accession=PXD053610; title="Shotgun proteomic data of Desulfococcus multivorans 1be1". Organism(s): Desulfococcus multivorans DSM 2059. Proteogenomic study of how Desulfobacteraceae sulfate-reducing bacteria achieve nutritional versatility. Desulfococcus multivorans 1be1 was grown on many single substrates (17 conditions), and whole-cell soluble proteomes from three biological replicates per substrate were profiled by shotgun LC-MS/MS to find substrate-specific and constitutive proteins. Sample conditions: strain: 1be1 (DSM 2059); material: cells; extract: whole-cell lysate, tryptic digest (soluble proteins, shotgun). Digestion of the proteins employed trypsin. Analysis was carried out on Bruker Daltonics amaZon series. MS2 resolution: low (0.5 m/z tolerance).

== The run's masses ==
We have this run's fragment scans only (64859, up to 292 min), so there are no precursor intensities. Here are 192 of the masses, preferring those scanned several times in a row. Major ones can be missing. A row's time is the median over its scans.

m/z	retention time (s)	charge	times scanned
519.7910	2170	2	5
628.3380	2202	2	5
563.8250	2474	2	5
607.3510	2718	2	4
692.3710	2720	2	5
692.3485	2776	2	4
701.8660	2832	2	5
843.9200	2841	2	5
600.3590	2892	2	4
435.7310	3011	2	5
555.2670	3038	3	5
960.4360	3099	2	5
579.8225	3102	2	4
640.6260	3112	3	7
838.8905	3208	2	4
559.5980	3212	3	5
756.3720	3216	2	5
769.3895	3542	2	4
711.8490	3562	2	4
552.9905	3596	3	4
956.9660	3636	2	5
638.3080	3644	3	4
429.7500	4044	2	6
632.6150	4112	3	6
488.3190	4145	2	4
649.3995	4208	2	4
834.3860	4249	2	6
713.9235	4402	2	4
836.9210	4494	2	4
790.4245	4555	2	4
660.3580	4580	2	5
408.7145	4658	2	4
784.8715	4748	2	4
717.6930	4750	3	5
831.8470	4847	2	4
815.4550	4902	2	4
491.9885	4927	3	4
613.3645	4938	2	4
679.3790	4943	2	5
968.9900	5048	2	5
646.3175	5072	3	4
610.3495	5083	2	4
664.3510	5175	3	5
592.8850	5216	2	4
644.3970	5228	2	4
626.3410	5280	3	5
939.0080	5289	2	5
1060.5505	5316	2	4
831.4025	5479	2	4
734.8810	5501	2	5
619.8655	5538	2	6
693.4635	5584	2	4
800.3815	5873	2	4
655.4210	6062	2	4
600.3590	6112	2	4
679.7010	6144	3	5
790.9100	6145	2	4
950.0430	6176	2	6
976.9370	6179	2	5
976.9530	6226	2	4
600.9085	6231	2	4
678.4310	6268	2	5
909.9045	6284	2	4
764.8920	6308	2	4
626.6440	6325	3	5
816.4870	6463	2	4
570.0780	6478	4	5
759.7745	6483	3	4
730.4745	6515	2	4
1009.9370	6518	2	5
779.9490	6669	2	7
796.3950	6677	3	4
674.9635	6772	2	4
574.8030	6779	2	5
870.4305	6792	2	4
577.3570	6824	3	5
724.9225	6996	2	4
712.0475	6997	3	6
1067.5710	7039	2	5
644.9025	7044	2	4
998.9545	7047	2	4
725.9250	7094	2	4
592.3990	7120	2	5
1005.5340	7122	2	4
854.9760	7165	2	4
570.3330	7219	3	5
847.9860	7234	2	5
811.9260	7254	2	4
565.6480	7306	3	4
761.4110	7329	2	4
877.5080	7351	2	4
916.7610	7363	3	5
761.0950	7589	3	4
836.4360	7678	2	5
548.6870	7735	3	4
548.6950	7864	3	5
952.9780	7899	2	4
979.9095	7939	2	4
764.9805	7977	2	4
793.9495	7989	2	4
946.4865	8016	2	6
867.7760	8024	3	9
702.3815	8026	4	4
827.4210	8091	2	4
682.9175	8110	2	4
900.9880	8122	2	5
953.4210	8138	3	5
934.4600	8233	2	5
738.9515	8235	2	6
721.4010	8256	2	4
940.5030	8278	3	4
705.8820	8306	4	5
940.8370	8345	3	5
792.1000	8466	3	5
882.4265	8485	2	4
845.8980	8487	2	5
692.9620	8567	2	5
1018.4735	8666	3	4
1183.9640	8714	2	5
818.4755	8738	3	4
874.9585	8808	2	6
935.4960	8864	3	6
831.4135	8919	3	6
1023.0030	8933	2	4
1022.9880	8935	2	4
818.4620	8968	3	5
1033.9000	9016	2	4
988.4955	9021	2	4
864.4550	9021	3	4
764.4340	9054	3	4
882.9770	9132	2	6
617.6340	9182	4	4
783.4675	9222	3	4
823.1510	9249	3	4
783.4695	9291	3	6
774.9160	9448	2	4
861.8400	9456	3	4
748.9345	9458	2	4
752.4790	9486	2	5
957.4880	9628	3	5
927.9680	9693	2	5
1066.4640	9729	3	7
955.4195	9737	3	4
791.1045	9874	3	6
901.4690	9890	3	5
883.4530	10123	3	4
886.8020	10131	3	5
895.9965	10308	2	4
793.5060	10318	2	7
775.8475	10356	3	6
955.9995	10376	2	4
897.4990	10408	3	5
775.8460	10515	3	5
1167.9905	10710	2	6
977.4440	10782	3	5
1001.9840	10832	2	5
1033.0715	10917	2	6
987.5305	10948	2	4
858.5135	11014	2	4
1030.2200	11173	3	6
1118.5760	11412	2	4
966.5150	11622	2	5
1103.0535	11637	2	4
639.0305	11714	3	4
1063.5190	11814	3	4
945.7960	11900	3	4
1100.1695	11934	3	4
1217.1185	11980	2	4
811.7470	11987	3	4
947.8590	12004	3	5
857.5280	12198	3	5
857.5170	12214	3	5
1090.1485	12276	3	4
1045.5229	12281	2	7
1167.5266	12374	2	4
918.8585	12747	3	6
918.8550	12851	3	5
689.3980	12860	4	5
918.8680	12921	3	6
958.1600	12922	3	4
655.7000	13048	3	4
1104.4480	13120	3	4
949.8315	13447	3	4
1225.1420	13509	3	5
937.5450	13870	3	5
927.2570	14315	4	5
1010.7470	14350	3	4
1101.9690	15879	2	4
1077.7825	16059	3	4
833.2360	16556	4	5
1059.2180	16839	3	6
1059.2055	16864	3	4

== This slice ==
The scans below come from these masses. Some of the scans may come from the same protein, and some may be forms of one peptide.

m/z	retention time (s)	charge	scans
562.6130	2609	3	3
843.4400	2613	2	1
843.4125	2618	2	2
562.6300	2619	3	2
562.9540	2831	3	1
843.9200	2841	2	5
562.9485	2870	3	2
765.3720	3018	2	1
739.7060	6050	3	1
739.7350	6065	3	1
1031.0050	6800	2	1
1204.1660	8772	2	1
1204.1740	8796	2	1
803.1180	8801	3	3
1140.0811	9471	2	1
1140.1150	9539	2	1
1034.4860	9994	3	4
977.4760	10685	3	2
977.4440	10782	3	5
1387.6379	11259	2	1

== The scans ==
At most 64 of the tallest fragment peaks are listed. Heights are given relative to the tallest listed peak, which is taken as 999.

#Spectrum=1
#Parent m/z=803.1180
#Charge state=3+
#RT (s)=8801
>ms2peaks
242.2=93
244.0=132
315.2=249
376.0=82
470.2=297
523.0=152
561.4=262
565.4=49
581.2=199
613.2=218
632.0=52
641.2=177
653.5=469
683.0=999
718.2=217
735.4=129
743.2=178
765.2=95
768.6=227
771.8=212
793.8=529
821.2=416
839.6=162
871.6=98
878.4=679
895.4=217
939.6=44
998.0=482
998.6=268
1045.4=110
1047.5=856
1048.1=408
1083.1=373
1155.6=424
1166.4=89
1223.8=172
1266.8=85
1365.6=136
Best hit: KVASVEIPTMGAGDLGLDPAAVAPK [probable, 90%]
Identified fragments: {"y3": 315.2, "y10++": 470.2, "y7": 653.5, "b15++": 735.4, "y8": 768.6, "b18++": 878.4, "b21++": 998.0, "b22++": 1047.5, "y13": 1223.8}

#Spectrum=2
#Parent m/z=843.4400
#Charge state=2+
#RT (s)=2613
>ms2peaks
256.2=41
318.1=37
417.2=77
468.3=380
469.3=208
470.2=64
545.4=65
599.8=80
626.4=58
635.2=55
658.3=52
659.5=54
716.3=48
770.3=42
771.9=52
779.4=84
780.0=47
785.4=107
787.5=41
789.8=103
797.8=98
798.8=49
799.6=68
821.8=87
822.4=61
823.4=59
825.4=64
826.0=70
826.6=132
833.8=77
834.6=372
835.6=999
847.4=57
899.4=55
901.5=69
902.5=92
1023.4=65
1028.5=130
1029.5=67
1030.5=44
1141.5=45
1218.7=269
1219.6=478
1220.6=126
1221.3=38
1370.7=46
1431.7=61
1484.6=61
Best hit: RVPDTSENEIQVNGK [confident, 99%]
Identified fragments: {"b2": 256.2, "y3": 318.1, "y4": 417.2, "b4": 468.3, "y5": 545.4, "y6": 658.3, "b7": 785.4, "y7": 787.5, "prec-H2O++": 834.6, "b8": 899.4, "y8": 901.5, "b9": 1028.5, "b9 iso1": 1029.5, "b10": 1141.5, "y11": 1218.7}

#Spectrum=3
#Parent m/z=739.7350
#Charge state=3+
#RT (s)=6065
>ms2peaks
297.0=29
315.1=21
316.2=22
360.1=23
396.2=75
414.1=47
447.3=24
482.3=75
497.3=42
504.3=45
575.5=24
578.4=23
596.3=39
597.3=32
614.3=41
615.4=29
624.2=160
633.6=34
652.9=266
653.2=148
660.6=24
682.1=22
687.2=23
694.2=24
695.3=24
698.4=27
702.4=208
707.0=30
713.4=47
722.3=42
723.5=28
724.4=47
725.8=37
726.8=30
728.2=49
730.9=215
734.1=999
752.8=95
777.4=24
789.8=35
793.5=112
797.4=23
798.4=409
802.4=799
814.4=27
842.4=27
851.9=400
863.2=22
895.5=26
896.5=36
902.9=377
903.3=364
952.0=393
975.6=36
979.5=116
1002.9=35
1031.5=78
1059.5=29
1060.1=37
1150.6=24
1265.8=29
Best hit: VGGTVTVVTVGDDESEEVLRR [confident, 99%]
Identified fragments: {"b4": 315.1, "b5-H2O": 396.2, "b5": 414.1, "b6-H2O": 497.3, "b7": 614.3, "y10++": 624.2, "y11++": 652.9, "y12++": 702.4, "b8": 713.4, "prec-H2O+++": 734.1, "y13++": 752.8, "y14-H2O++": 793.5, "y14++": 802.4, "b9": 814.4, "y15++": 851.9, "y16++": 902.9, "y17++": 952.0, "y20++": 1059.5}

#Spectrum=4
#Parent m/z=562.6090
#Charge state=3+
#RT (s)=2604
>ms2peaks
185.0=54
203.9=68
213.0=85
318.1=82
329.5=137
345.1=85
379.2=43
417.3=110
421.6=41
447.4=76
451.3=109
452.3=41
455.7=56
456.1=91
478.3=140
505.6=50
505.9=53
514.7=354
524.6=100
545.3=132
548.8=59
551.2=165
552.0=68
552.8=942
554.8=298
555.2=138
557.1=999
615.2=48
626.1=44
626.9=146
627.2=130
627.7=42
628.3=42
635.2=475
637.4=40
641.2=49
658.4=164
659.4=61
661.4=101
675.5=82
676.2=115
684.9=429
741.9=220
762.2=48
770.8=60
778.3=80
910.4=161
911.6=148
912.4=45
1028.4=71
Same neutral mass as scan 2, at another charge and at about the same time. Recurring here: scan 2's b9, y3, y4, y5 and y6.
Best hit: RVPDTSENEIQVNGK [confident, 99%]
Identified fragments: {"y3": 318.1, "y4": 417.3, "y8++ or b4-NH3": 451.3, "b9-H2O++": 505.9, "b9++": 514.7, "y5": 545.3, "b5-H2O or y10-NH3++": 551.2, "b11++": 635.2, "y6": 658.4, "y6 iso1": 659.4, "b12++": 684.9, "b13++": 741.9, "b9": 1028.4}

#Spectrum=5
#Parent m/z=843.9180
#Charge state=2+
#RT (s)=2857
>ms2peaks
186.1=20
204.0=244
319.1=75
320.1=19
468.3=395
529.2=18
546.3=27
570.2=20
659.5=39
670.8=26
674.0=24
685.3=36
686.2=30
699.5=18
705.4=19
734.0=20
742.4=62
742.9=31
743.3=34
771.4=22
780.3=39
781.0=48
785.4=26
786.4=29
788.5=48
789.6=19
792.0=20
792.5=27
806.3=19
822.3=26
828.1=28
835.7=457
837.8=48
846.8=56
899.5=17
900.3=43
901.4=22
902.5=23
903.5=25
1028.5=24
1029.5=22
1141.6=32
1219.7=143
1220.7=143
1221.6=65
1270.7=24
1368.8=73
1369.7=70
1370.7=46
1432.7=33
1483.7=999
Against scan 2, the neutral mass is about 0.96 Da heavier. The peaks in common include scan 2's b4, b7, b8, b9 and b10.
Best hit: RVPDTSENEIQVN(deam)GK [confident, 99%]
Identified fragments: {"y2": 204.0, "y3": 319.1, "b4": 468.3, "y5": 546.3, "y6": 659.5, "b13++": 742.4, "y7-NH3": 771.4, "b7": 785.4, "y7": 788.5, "y7 iso1": 789.6, "b8": 899.5, "y8": 902.5, "b9": 1028.5, "b10": 1141.6, "y11": 1219.7, "b12": 1368.8, "b12 iso1": 1369.7, "b13": 1483.7}

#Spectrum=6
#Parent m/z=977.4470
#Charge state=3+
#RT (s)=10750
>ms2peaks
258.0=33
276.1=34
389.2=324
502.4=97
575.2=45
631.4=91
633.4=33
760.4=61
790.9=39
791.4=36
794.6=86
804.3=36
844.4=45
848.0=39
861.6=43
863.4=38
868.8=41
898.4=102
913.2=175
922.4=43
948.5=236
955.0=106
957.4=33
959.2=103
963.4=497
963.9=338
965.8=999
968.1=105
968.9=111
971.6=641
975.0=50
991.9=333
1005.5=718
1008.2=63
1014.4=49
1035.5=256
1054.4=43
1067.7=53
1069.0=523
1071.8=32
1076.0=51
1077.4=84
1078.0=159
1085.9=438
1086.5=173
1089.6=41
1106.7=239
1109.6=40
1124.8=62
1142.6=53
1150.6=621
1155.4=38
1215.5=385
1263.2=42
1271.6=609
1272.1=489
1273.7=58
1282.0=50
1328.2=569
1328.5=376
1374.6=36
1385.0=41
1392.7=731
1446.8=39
Best hit: RLDYFVPDMGEGAEMLTGSTEEIIEK [confident, 99%]
Identified fragments: {"y2": 276.1, "y3": 389.2, "y4": 502.4, "y5": 631.4, "y6": 760.4, "b14++": 790.9, "b6": 794.6, "y15++": 804.3, "y7-NH3": 844.4, "y7": 861.6, "y16++": 868.8, "b16++": 913.2, "y8": 948.5, "b17++": 963.9, "prec-H2O+++": 971.6, "b18++": 991.9, "y9": 1005.5, "b19++": 1035.5, "y20++": 1069.0, "b20-NH3++ or b20-H2O++": 1077.4, "b20++": 1085.9, "y10-NH3": 1089.6, "y10": 1106.7, "b21++": 1150.6, "b22++": 1215.5, "b23++": 1271.6, "y23++": 1273.7, "b24++": 1328.2, "b25++": 1392.7}

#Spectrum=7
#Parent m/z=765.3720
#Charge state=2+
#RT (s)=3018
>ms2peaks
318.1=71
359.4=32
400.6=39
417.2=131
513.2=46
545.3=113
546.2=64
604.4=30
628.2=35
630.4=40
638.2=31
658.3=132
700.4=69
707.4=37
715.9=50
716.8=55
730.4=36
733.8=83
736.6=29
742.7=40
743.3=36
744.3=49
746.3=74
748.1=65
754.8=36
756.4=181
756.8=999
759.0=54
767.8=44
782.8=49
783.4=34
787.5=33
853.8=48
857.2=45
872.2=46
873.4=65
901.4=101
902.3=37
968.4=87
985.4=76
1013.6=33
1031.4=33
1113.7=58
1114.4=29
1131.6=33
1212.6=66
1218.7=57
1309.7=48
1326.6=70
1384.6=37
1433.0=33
Compared with scan 4, this peptide measures about 156.08 Da lighter. Shared peaks include scan 4's y3, y4, y5 and y6. Moved by the same mass: that scan's b9 to 872.2 (b8 here).
Best hit: VPDTSENEIQVNGK [confident, 99%]
Identified fragments: {"y3": 318.1, "y4": 417.2, "y5": 545.3, "y6": 658.3, "y13++": 715.9, "b7": 743.3, "prec-H2O++": 756.8, "y7": 787.5, "b8": 872.2, "y8": 901.4, "y8 iso1": 902.3, "b9-NH3": 968.4, "b9": 985.4, "b11": 1212.6, "y11": 1218.7, "b12-NH3": 1309.7, "b12": 1326.6}

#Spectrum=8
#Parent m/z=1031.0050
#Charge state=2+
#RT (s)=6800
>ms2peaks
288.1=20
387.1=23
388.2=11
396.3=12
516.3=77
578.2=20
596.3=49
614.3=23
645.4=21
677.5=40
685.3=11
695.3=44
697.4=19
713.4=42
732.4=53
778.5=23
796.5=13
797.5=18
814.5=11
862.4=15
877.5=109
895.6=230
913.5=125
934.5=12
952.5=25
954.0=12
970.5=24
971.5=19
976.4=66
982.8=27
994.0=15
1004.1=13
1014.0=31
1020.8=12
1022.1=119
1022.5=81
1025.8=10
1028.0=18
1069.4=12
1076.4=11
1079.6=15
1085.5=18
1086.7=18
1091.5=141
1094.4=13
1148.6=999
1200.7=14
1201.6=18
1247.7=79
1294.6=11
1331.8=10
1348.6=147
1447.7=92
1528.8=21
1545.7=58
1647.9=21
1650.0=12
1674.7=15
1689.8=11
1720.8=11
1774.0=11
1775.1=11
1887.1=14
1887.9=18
Against scan 3, the neutral mass is about 156.19 Da lighter. Recurring here: that scan's b7, b8 and b9.
Best hit: VGGTVTVVTVGDDESEEVLR [confident, 99%]
Identified fragments: {"y3": 387.1, "b5-H2O": 396.3, "y4": 516.3, "b7-H2O": 596.3, "b7": 614.3, "y5": 645.4, "b8-H2O": 695.3, "b8": 713.4, "y6": 732.4, "b9-H2O": 796.5, "b9": 814.5, "b10-H2O": 895.6, "b10": 913.5, "b11-H2O": 952.5, "b11": 970.5, "b11 iso1": 971.5, "y8": 976.4, "prec-H2O++": 1022.1, "b12": 1085.5, "y9": 1091.5, "y10": 1148.6, "y11": 1247.7, "y12": 1348.6, "y13": 1447.7, "y14-H2O": 1528.8, "b16": 1545.7, "y15": 1647.9, "b17": 1674.7}

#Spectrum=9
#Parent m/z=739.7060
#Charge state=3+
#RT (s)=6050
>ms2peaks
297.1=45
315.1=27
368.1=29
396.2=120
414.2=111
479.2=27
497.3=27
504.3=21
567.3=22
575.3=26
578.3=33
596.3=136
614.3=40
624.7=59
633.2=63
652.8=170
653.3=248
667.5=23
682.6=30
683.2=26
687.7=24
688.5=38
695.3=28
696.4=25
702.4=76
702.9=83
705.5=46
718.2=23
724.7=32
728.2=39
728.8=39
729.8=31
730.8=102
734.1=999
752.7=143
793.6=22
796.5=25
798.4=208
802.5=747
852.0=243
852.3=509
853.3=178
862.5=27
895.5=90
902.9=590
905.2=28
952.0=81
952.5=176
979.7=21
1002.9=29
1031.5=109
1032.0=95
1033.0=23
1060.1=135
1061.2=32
Same precursor as scan 3 and at about the same time. The peaks in common include that scan's b7, y11++, y12++, y13++, y14++, y15++, y16++ and y17++.
Best hit: VGGTVTVVTVGDDESEEVLRR [confident, 99%]
Identified fragments: {"b4-H2O": 297.1, "b4": 315.1, "b5-H2O": 396.2, "b5": 414.2, "b6-H2O": 497.3, "b7": 614.3, "y11++": 653.3, "b8-H2O": 695.3, "y12++": 702.4, "prec-H2O+++": 734.1, "y13++": 752.7, "b9-H2O": 796.5, "y14++": 802.5, "y15++": 852.3, "b10-H2O": 895.5, "y16++": 902.9, "y17++": 952.0, "y19++": 1031.5}

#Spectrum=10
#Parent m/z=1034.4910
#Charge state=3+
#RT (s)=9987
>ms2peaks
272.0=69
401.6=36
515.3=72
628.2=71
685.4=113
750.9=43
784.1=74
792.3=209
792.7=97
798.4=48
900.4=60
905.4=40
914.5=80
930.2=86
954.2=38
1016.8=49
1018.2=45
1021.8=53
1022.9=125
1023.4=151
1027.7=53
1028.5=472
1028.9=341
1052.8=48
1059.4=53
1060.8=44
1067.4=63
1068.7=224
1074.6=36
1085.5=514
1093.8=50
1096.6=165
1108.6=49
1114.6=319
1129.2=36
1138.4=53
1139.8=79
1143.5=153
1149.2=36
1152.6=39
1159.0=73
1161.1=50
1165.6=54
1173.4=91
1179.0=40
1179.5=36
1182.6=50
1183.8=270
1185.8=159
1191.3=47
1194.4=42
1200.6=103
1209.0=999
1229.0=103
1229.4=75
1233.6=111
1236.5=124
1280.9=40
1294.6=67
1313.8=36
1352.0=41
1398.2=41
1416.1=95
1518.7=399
Best hit: EIAGGNQEMNEMTLPC(cam)VLSIQTGINEPR [probable, 90%]
Identified fragments: {"y4": 515.3, "y5": 628.2, "y6": 685.4, "b14-H2O++": 750.9, "y14++": 792.3, "y8": 914.5, "prec-H2O+++": 1028.5, "b20-H2O++": 1085.5, "y10-H2O": 1096.6, "y10": 1114.6, "y20-NH3++ or y20-H2O++": 1143.5, "b11": 1173.4, "b22++": 1209.0, "b23-H2O++ or b23-NH3++": 1229.0, "b26++": 1416.1, "b14": 1518.7}

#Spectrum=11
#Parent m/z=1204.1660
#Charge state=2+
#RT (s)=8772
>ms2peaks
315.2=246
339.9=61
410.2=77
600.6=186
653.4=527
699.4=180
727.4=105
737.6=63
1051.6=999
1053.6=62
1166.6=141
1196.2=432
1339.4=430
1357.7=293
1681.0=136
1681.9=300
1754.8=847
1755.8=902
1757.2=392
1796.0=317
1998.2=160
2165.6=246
Best hit: KVASVEIPTMGAGDLGLDPAAVAPK [possible, 60%]
Identified fragments: {"y3": 315.2, "y7": 653.4, "a7": 699.4, "b7": 727.4, "y11": 1051.6, "y12": 1166.6, "y18": 1681.0, "b18": 1754.8, "b18 iso1": 1755.8}

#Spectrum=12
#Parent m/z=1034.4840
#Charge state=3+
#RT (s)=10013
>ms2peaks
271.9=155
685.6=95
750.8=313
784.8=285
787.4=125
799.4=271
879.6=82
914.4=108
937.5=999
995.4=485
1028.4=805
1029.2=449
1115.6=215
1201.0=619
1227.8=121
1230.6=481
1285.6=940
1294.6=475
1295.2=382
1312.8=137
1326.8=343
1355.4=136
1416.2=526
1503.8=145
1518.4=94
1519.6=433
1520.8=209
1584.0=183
Best hit: EIAGGNQEMNEMTLPC(cam)VLSIQTGINEPR [probable, 90%]
Identified fragments: {"b6++ or y2": 271.9, "y6": 685.6, "b14-H2O++": 750.8, "b8": 799.4, "b16-H2O++": 879.6, "y8": 914.4, "y11": 1227.8, "b24++": 1294.6, "y12": 1326.8, "y14": 1584.0}

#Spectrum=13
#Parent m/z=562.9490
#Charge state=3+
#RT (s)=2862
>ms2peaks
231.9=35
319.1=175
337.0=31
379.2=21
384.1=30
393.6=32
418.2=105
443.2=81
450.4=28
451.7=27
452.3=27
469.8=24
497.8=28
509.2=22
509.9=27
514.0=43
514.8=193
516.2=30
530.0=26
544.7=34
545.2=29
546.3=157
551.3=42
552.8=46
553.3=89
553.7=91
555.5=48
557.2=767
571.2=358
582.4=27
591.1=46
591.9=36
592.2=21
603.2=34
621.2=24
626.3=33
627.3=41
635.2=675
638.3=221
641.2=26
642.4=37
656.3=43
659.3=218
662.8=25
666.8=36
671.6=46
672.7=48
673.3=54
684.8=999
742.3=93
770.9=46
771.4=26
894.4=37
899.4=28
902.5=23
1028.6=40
Same neutral mass as scan 5, in a different charge state and at about the same time. Recurring here: that scan's b8, b13++, y3, y5, y6 and y8.
Best hit: RVPDTSENEIQVN(deam)GK [confident, 98%]
Identified fragments: {"y3": 319.1, "y4": 418.2, "y8-NH3++ or y8-H2O++": 443.2, "y8++": 451.7, "b9++": 514.8, "y9++": 516.2, "y5": 546.3, "prec-H2O+++": 557.2, "b10++": 571.2, "b11++": 635.2, "b6-H2O": 638.3, "b6": 656.3, "y6": 659.3, "b12++": 684.8, "b13++": 742.3, "b14++": 770.9, "b8": 899.4, "y8": 902.5}

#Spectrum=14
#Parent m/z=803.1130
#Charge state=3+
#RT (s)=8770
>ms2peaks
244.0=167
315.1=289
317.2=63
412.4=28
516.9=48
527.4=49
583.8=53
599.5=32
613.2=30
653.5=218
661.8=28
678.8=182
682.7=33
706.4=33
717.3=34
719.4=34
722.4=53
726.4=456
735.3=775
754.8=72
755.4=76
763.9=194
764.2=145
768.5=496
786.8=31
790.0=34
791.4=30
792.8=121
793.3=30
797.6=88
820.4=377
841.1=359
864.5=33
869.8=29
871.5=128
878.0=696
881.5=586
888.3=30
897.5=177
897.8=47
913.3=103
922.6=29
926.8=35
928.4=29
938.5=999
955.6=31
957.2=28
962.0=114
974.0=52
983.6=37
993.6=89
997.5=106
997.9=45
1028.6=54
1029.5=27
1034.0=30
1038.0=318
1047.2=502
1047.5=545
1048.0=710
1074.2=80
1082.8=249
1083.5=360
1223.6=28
The same precursor as scan 1. Shared peaks include that scan's b15++, b18++, b21++, b22++, y3, y7 and y8.
Best hit: KVASVEIPTMGAGDLGLDPAAVAPK [confident, 99%]
Identified fragments: {"y2": 244.0, "y3": 315.1, "y7": 653.5, "b14++": 678.8, "b15-H2O++": 726.4, "b15++": 735.3, "b16++": 763.9, "y8": 768.5, "y17++": 792.8, "b17++": 820.4, "y18++": 841.1, "y9-NH3": 864.5, "b18++": 878.0, "y9": 881.5, "y19++ or a9": 897.5, "y10": 938.5, "y20++ or b20++": 962.0, "b21++": 997.5, "b22-H2O++": 1038.0, "b22++": 1047.5, "b23++": 1082.8}

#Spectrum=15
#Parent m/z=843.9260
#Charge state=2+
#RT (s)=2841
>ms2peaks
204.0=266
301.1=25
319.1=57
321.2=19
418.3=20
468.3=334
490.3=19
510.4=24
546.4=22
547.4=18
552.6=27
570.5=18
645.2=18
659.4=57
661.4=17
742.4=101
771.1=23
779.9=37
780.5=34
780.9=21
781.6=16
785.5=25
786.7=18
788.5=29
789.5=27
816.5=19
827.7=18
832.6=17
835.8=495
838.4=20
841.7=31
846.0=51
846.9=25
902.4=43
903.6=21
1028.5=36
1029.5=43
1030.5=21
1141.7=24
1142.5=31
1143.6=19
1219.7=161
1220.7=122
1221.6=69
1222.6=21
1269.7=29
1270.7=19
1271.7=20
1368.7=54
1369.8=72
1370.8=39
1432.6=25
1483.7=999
Same neutral mass as scan 13, at another charge and at about the same time. Recurring here: scan 13's b13++, y3, y4, y5, y6 and y8.
Best hit: RVPDTSENEIQVN(deam)GK [confident, 99%]
Identified fragments: {"y2": 204.0, "y3-H2O": 301.1, "y3": 319.1, "y4": 418.3, "b4": 468.3, "y5": 546.4, "y6": 659.4, "b13++": 742.4, "b7": 785.5, "y7": 788.5, "prec-NH3++": 835.8, "y8": 902.4, "y8 iso1": 903.6, "b9": 1028.5, "b10": 1141.7, "y11": 1219.7, "y11 iso1": 1220.7, "b11": 1269.7, "b11 iso1": 1270.7, "b12": 1368.7, "b13": 1483.7}

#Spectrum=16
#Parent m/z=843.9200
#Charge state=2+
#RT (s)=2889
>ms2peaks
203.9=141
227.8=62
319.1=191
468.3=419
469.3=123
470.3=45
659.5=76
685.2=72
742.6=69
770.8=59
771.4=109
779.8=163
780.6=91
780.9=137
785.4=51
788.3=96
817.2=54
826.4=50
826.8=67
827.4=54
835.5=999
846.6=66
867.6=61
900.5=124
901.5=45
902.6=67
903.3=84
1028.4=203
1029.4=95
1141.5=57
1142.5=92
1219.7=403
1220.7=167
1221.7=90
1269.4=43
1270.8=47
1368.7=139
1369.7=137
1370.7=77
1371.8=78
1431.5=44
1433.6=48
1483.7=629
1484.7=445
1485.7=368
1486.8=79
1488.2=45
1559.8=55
The same neutral mass as scan 13, in a different charge state and at about the same time. Shared peaks include that scan's b14++, y3, y6 and y8.
Best hit: RVPDTSENEIQVN(deam)GK [confident, 98%]
Identified fragments: {"y2": 203.9, "y3": 319.1, "b4": 468.3, "b4 iso1": 469.3, "y6": 659.5, "b14++": 770.8, "b7": 785.4, "y7": 788.3, "y8": 902.6, "b9": 1028.4, "b9 iso1": 1029.4, "b10": 1141.5, "y11": 1219.7, "y11 iso1": 1220.7, "b11": 1269.4, "b12": 1368.7, "b12 iso1": 1369.7, "y13": 1431.5, "b13": 1483.7, "b13 iso1": 1484.7}

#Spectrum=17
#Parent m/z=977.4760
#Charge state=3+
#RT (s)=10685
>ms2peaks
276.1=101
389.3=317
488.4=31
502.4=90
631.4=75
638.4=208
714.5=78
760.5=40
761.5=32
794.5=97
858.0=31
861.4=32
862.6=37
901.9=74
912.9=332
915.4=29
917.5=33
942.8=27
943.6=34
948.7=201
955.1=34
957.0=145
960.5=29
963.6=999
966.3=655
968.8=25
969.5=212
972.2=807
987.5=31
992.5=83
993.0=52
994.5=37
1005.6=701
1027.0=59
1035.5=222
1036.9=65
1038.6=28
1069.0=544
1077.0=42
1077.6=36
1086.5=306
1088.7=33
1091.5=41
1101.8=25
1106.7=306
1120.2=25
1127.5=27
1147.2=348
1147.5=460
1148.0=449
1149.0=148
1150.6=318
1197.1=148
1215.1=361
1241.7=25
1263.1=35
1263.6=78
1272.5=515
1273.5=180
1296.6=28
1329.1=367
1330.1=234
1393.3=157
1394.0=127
The same precursor as scan 6. Shared peaks include that scan's y4, y5, y6, y7, y8, y9, y10 and y20++.
Best hit: RLDYFVPDMGEGAEMLTGSTEEIIEK [probable, 90%]
Identified fragments: {"y2": 276.1, "y3": 389.3, "y4": 502.4, "y5": 631.4, "y6": 760.5, "b6": 794.5, "y7": 861.4, "b16++": 912.9, "y8": 948.7, "y9": 1005.6, "b19++": 1035.5, "y20++": 1069.0, "b20++": 1086.5, "y10-H2O": 1088.7, "y10": 1106.7, "b21++": 1150.6, "b22++": 1215.1}

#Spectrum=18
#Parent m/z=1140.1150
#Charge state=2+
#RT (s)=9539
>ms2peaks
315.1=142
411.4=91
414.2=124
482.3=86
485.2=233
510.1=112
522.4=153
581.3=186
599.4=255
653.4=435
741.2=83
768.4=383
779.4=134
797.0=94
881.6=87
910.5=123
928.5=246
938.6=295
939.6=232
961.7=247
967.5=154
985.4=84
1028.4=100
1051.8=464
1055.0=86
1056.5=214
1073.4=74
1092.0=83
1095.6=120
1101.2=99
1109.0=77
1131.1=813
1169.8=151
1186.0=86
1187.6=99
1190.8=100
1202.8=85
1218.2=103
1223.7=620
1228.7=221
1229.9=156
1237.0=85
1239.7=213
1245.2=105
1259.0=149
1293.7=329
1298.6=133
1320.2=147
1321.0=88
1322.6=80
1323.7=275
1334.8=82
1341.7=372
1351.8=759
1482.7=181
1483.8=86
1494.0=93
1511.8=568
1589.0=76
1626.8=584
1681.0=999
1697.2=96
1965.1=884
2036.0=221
Relative to scan 14, the neutral mass is about 128.10 Da lighter. The peaks in common include that scan's y3, y7, y8, y9 and y10.
Best hit: VASVEIPTMGAGDLGLDPAAVAPK [confident, 99%]
Identified fragments: {"y3": 315.1, "y4": 414.2, "b6-H2O": 581.3, "b6": 599.4, "y7": 653.4, "y8": 768.4, "b8-H2O": 779.4, "y9": 881.6, "b9-H2O": 910.5, "b9": 928.5, "y10": 938.6, "b10-H2O": 967.5, "b10": 985.4, "y11": 1051.8, "y22++": 1055.0, "b11": 1056.5, "b12-H2O": 1095.6, "prec-H2O++": 1131.1, "y13": 1223.7, "b13": 1228.7, "b13 iso1": 1229.9, "b14-H2O": 1323.7, "y15-NH3": 1334.8, "b14": 1341.7, "y15": 1351.8, "y16": 1482.7, "y16 iso1": 1483.8, "b16": 1511.8, "b17": 1626.8, "y18": 1681.0, "b21": 1965.1, "b22": 2036.0}

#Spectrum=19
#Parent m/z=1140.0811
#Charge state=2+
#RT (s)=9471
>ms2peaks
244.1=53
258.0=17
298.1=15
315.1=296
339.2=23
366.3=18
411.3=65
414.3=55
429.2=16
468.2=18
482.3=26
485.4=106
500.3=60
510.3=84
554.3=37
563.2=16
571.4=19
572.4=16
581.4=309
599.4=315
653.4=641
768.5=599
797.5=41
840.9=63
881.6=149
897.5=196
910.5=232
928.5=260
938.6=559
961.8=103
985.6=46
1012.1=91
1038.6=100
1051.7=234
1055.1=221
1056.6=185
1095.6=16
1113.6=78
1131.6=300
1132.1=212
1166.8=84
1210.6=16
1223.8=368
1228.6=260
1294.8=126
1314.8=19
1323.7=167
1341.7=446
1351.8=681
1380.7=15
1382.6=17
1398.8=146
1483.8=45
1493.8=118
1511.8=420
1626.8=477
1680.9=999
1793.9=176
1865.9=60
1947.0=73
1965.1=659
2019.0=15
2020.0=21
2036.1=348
Same precursor as scan 18. The peaks in common include scan 18's y8, y9, y10, y11, y13, y15, y18 and y22++.
Best hit: VASVEIPTMGAGDLGLDPAAVAPK [confident, 99%]
Identified fragments: {"y2": 244.1, "y3": 315.1, "b4-H2O": 339.2, "y4": 414.3, "y5": 485.4, "a6": 571.4, "b6-H2O": 581.4, "b6": 599.4, "y7": 653.4, "y8": 768.5, "b8": 797.5, "y18++": 840.9, "y9": 881.6, "y19++": 897.5, "b9-H2O": 910.5, "b9": 928.5, "y10": 938.6, "b10": 985.6, "b11-H2O": 1038.6, "y11": 1051.7, "y22++": 1055.1, "b11": 1056.6, "b12-H2O": 1095.6, "b12": 1113.6, "prec-NH3++": 1132.1, "y12": 1166.8, "b13-H2O": 1210.6, "y13": 1223.8, "b13": 1228.6, "y14": 1294.8, "b14-H2O": 1323.7, "b14": 1341.7, "y15": 1351.8, "b15-H2O": 1380.7, "b15": 1398.8, "a16": 1483.8, "b16-H2O": 1493.8, "b16": 1511.8, "b17": 1626.8, "y18": 1680.9, "y19": 1793.9, "b20": 1865.9, "b21-H2O": 1947.0, "b21": 1965.1, "b22": 2036.1}

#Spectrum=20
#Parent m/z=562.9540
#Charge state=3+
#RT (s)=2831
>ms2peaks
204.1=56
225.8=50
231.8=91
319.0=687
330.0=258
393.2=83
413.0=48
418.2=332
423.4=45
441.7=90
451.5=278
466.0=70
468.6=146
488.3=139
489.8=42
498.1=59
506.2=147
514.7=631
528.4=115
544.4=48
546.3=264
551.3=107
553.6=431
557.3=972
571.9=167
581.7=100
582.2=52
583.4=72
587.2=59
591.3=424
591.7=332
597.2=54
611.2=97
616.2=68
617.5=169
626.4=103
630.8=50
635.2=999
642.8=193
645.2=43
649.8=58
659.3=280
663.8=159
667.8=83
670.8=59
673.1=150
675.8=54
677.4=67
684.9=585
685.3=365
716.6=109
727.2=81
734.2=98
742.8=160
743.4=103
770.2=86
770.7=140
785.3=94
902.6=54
Same neutral mass as scan 15, at another charge and at about the same time. The peaks in common include that scan's b7, b13++, y2, y3, y4, y5, y6 and y8.
Best hit: RVPDTSENEIQVN(deam)GK [confident, 98%]
Identified fragments: {"y2": 204.1, "y3": 319.0, "b7++": 393.2, "y4": 418.2, "b9-NH3++ or b9-H2O++": 506.2, "b9++": 514.7, "y5": 546.3, "prec-H2O+++": 557.3, "b11-H2O++": 626.4, "b11++": 635.2, "y6": 659.3, "y12++": 667.8, "b12-H2O++": 675.8, "b12++": 684.9, "y13++": 716.6, "b13++": 742.8, "b14++": 770.7, "b7": 785.3, "y8": 902.6}

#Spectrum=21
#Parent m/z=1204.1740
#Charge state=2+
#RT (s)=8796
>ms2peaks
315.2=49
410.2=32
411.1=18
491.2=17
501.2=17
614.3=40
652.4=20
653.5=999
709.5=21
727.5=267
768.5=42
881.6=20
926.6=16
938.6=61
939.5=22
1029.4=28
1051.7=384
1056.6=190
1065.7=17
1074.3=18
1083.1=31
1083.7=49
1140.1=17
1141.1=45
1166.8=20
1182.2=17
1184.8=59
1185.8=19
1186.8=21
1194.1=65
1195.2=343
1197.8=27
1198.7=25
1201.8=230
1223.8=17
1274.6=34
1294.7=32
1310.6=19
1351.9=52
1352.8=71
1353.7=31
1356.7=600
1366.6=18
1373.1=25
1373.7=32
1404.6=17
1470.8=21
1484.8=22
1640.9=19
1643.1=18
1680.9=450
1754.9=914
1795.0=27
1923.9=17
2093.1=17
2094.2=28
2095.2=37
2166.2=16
Same neutral mass as scan 1, in a different charge state and at about the same time. The peaks in common include that scan's y3, y7 and y8.
Best hit: KVASVEIPTMGAGDLGLDPAAVAPK [confident, 99%]
Identified fragments: {"y3": 315.2, "b6": 614.3, "y7": 653.5, "b7-H2O": 709.5, "b7": 727.5, "y8": 768.5, "y9": 881.6, "y10": 938.6, "y10 iso1": 939.5, "y11": 1051.7, "b10": 1056.6, "b12": 1184.8, "b12 iso1": 1185.8, "prec-H2O++": 1195.2, "y14": 1294.7, "y15": 1351.9, "b14": 1356.7, "y18": 1680.9, "b18": 1754.9, "b22": 2093.1}

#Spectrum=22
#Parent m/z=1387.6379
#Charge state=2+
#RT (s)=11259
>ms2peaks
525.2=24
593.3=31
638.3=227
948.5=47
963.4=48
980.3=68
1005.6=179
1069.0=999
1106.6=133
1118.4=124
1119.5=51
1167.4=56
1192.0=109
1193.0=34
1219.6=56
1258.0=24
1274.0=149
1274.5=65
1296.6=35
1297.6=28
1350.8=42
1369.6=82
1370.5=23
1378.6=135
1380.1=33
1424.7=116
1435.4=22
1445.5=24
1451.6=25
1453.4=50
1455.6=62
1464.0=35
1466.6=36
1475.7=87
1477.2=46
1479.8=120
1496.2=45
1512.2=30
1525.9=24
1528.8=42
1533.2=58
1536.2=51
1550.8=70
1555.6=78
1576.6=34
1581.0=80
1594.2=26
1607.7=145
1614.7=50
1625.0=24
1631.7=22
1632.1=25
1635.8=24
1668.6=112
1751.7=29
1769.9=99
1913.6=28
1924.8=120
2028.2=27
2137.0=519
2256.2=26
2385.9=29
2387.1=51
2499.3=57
Compared with scan 6, the neutral mass is about 156.06 Da lighter. Shared peaks include that scan's y8, y9, y10, y20++ and y23++. Shifted by that mass: that scan's b6 to 638.3 (b5 here).
Best hit: LDYFVPDMGEGAEMLTGSTEEIIEK [confident, 99%]
Identified fragments: {"b5": 638.3, "y8": 948.5, "b8-H2O": 963.4, "y9": 1005.6, "y20++": 1069.0, "y10": 1106.6, "y21++": 1118.4, "b10": 1167.4, "y22++": 1192.0, "y11": 1219.6, "y23++": 1274.0, "y12": 1350.8, "prec-H2O++": 1378.6, "b13": 1424.7, "y13": 1479.8, "y14": 1550.8, "b14": 1555.6, "y15": 1607.7, "b15": 1668.6, "b16-H2O": 1751.7, "b16": 1769.9, "y18": 1924.8, "y20": 2137.0, "b22": 2385.9, "b22 iso1": 2387.1, "b23": 2499.3}

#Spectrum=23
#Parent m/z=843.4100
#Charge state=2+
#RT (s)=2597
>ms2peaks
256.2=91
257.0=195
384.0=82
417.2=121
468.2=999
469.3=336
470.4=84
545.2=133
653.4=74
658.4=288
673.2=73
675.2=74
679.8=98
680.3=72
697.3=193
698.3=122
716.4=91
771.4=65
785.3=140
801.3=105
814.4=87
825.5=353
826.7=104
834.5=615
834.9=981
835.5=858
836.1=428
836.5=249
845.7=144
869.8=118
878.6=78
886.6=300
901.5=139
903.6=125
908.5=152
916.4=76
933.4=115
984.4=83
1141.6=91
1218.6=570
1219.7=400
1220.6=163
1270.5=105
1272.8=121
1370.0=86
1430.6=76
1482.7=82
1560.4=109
Same neutral mass as scan 4, in a different charge state and at about the same time. The peaks in common include that scan's y4, y5 and y6.
Best hit: RVPDTSENEIQVNGK [confident, 98%]
Identified fragments: {"b2": 256.2, "y4": 417.2, "b4": 468.2, "b4 iso1": 469.3, "y5": 545.2, "y6": 658.4, "b7": 785.3, "prec-H2O++": 834.5, "y8": 901.5, "b10": 1141.6, "y11": 1218.6, "y11 iso1": 1219.7, "y13": 1430.6, "b13": 1482.7}

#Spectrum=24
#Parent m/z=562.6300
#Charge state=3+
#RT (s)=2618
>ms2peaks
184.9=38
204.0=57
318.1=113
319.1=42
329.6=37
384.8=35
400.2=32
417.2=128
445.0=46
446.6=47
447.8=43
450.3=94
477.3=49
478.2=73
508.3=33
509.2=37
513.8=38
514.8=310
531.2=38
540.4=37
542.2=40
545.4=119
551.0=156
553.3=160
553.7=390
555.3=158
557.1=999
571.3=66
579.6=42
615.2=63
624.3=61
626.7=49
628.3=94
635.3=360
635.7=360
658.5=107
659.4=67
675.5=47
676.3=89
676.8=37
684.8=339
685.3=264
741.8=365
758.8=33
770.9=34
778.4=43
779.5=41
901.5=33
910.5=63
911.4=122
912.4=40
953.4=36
The same neutral mass as scan 2, at another charge and at about the same time. The peaks in common include that scan's y3, y4, y5, y6 and y8.
Best hit: RVPDTSENEIQVNGK [confident, 99%]
Identified fragments: {"y2": 204.0, "y3": 318.1, "y4-NH3": 400.2, "y4": 417.2, "b8++ or b4-H2O": 450.3, "b9++": 514.8, "y5": 545.4, "b10++": 571.3, "a6": 628.3, "b11++": 635.7, "y6": 658.5, "b12-NH3++ or b12-H2O++": 676.3, "b12++": 684.8, "b13++": 741.8, "y8": 901.5}

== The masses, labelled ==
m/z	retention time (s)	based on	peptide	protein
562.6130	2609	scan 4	RVPDTSENEIQVNGK	Electron transfer flavoprotein alpha/beta-subunit (S7U393)
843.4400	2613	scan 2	RVPDTSENEIQVNGK	Electron transfer flavoprotein alpha/beta-subunit (S7U393)
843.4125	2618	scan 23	RVPDTSENEIQVNGK	Electron transfer flavoprotein alpha/beta-subunit (S7U393)
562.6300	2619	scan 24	RVPDTSENEIQVNGK	Electron transfer flavoprotein alpha/beta-subunit (S7U393)
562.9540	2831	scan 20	RVPDTSENEIQVN(deam)GK	Electron transfer flavoprotein alpha/beta-subunit (S7U393)
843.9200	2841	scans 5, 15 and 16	RVPDTSENEIQVN(deam)GK	Electron transfer flavoprotein alpha/beta-subunit (S7U393)
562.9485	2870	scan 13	RVPDTSENEIQVN(deam)GK	Electron transfer flavoprotein alpha/beta-subunit (S7U393)
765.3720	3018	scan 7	VPDTSENEIQVNGK	Electron transfer flavoprotein alpha/beta-subunit (S7U393)
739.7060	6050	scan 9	VGGTVTVVTVGDDESEEVLRR	Electron transfer flavoprotein alpha/beta-subunit (S7U393)
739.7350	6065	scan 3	VGGTVTVVTVGDDESEEVLRR	Electron transfer flavoprotein alpha/beta-subunit (S7U393)
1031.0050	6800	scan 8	VGGTVTVVTVGDDESEEVLR	Electron transfer flavoprotein alpha/beta-subunit (S7U393)
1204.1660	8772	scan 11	KVASVEIPTMGAGDLGLDPAAVAPK (uncertain)	Electron transfer flavoprotein alpha/beta-subunit (S7U393), if the peptide is right
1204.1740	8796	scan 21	KVASVEIPTMGAGDLGLDPAAVAPK	Electron transfer flavoprotein alpha/beta-subunit (S7U393)
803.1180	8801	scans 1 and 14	KVASVEIPTMGAGDLGLDPAAVAPK	Electron transfer flavoprotein alpha/beta-subunit (S7U393)
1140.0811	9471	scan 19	VASVEIPTMGAGDLGLDPAAVAPK	Electron transfer flavoprotein alpha/beta-subunit (S7U393)
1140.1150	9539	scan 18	VASVEIPTMGAGDLGLDPAAVAPK	Electron transfer flavoprotein alpha/beta-subunit (S7U393)
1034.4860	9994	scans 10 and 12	EIAGGNQEMNEMTLPC(cam)VLSIQTGINEPR	Electron transfer flavoprotein alpha/beta-subunit (S7U393)
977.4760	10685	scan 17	RLDYFVPDMGEGAEMLTGSTEEIIEK	Electron transfer flavoprotein alpha/beta-subunit (S7U393)
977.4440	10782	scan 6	RLDYFVPDMGEGAEMLTGSTEEIIEK	Electron transfer flavoprotein alpha/beta-subunit (S7U393)
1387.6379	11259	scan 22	LDYFVPDMGEGAEMLTGSTEEIIEK	Electron transfer flavoprotein alpha/beta-subunit (S7U393)

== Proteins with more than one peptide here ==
- Scans 1, 2, 3, 4, 5, 6, 7, 8, 9, 10, 12, 13, 14, 15, 16, 17, 18, 19, 20, 21, 22, 23 and 24: 9 peptides of Electron transfer flavoprotein alpha/beta-subunit (dsmv_3830, S7U393). These scans cover residues 5-19, 50-70, 156-183, 192-216 and 219-244 of its 257 residues. Scan 11 may belong here too.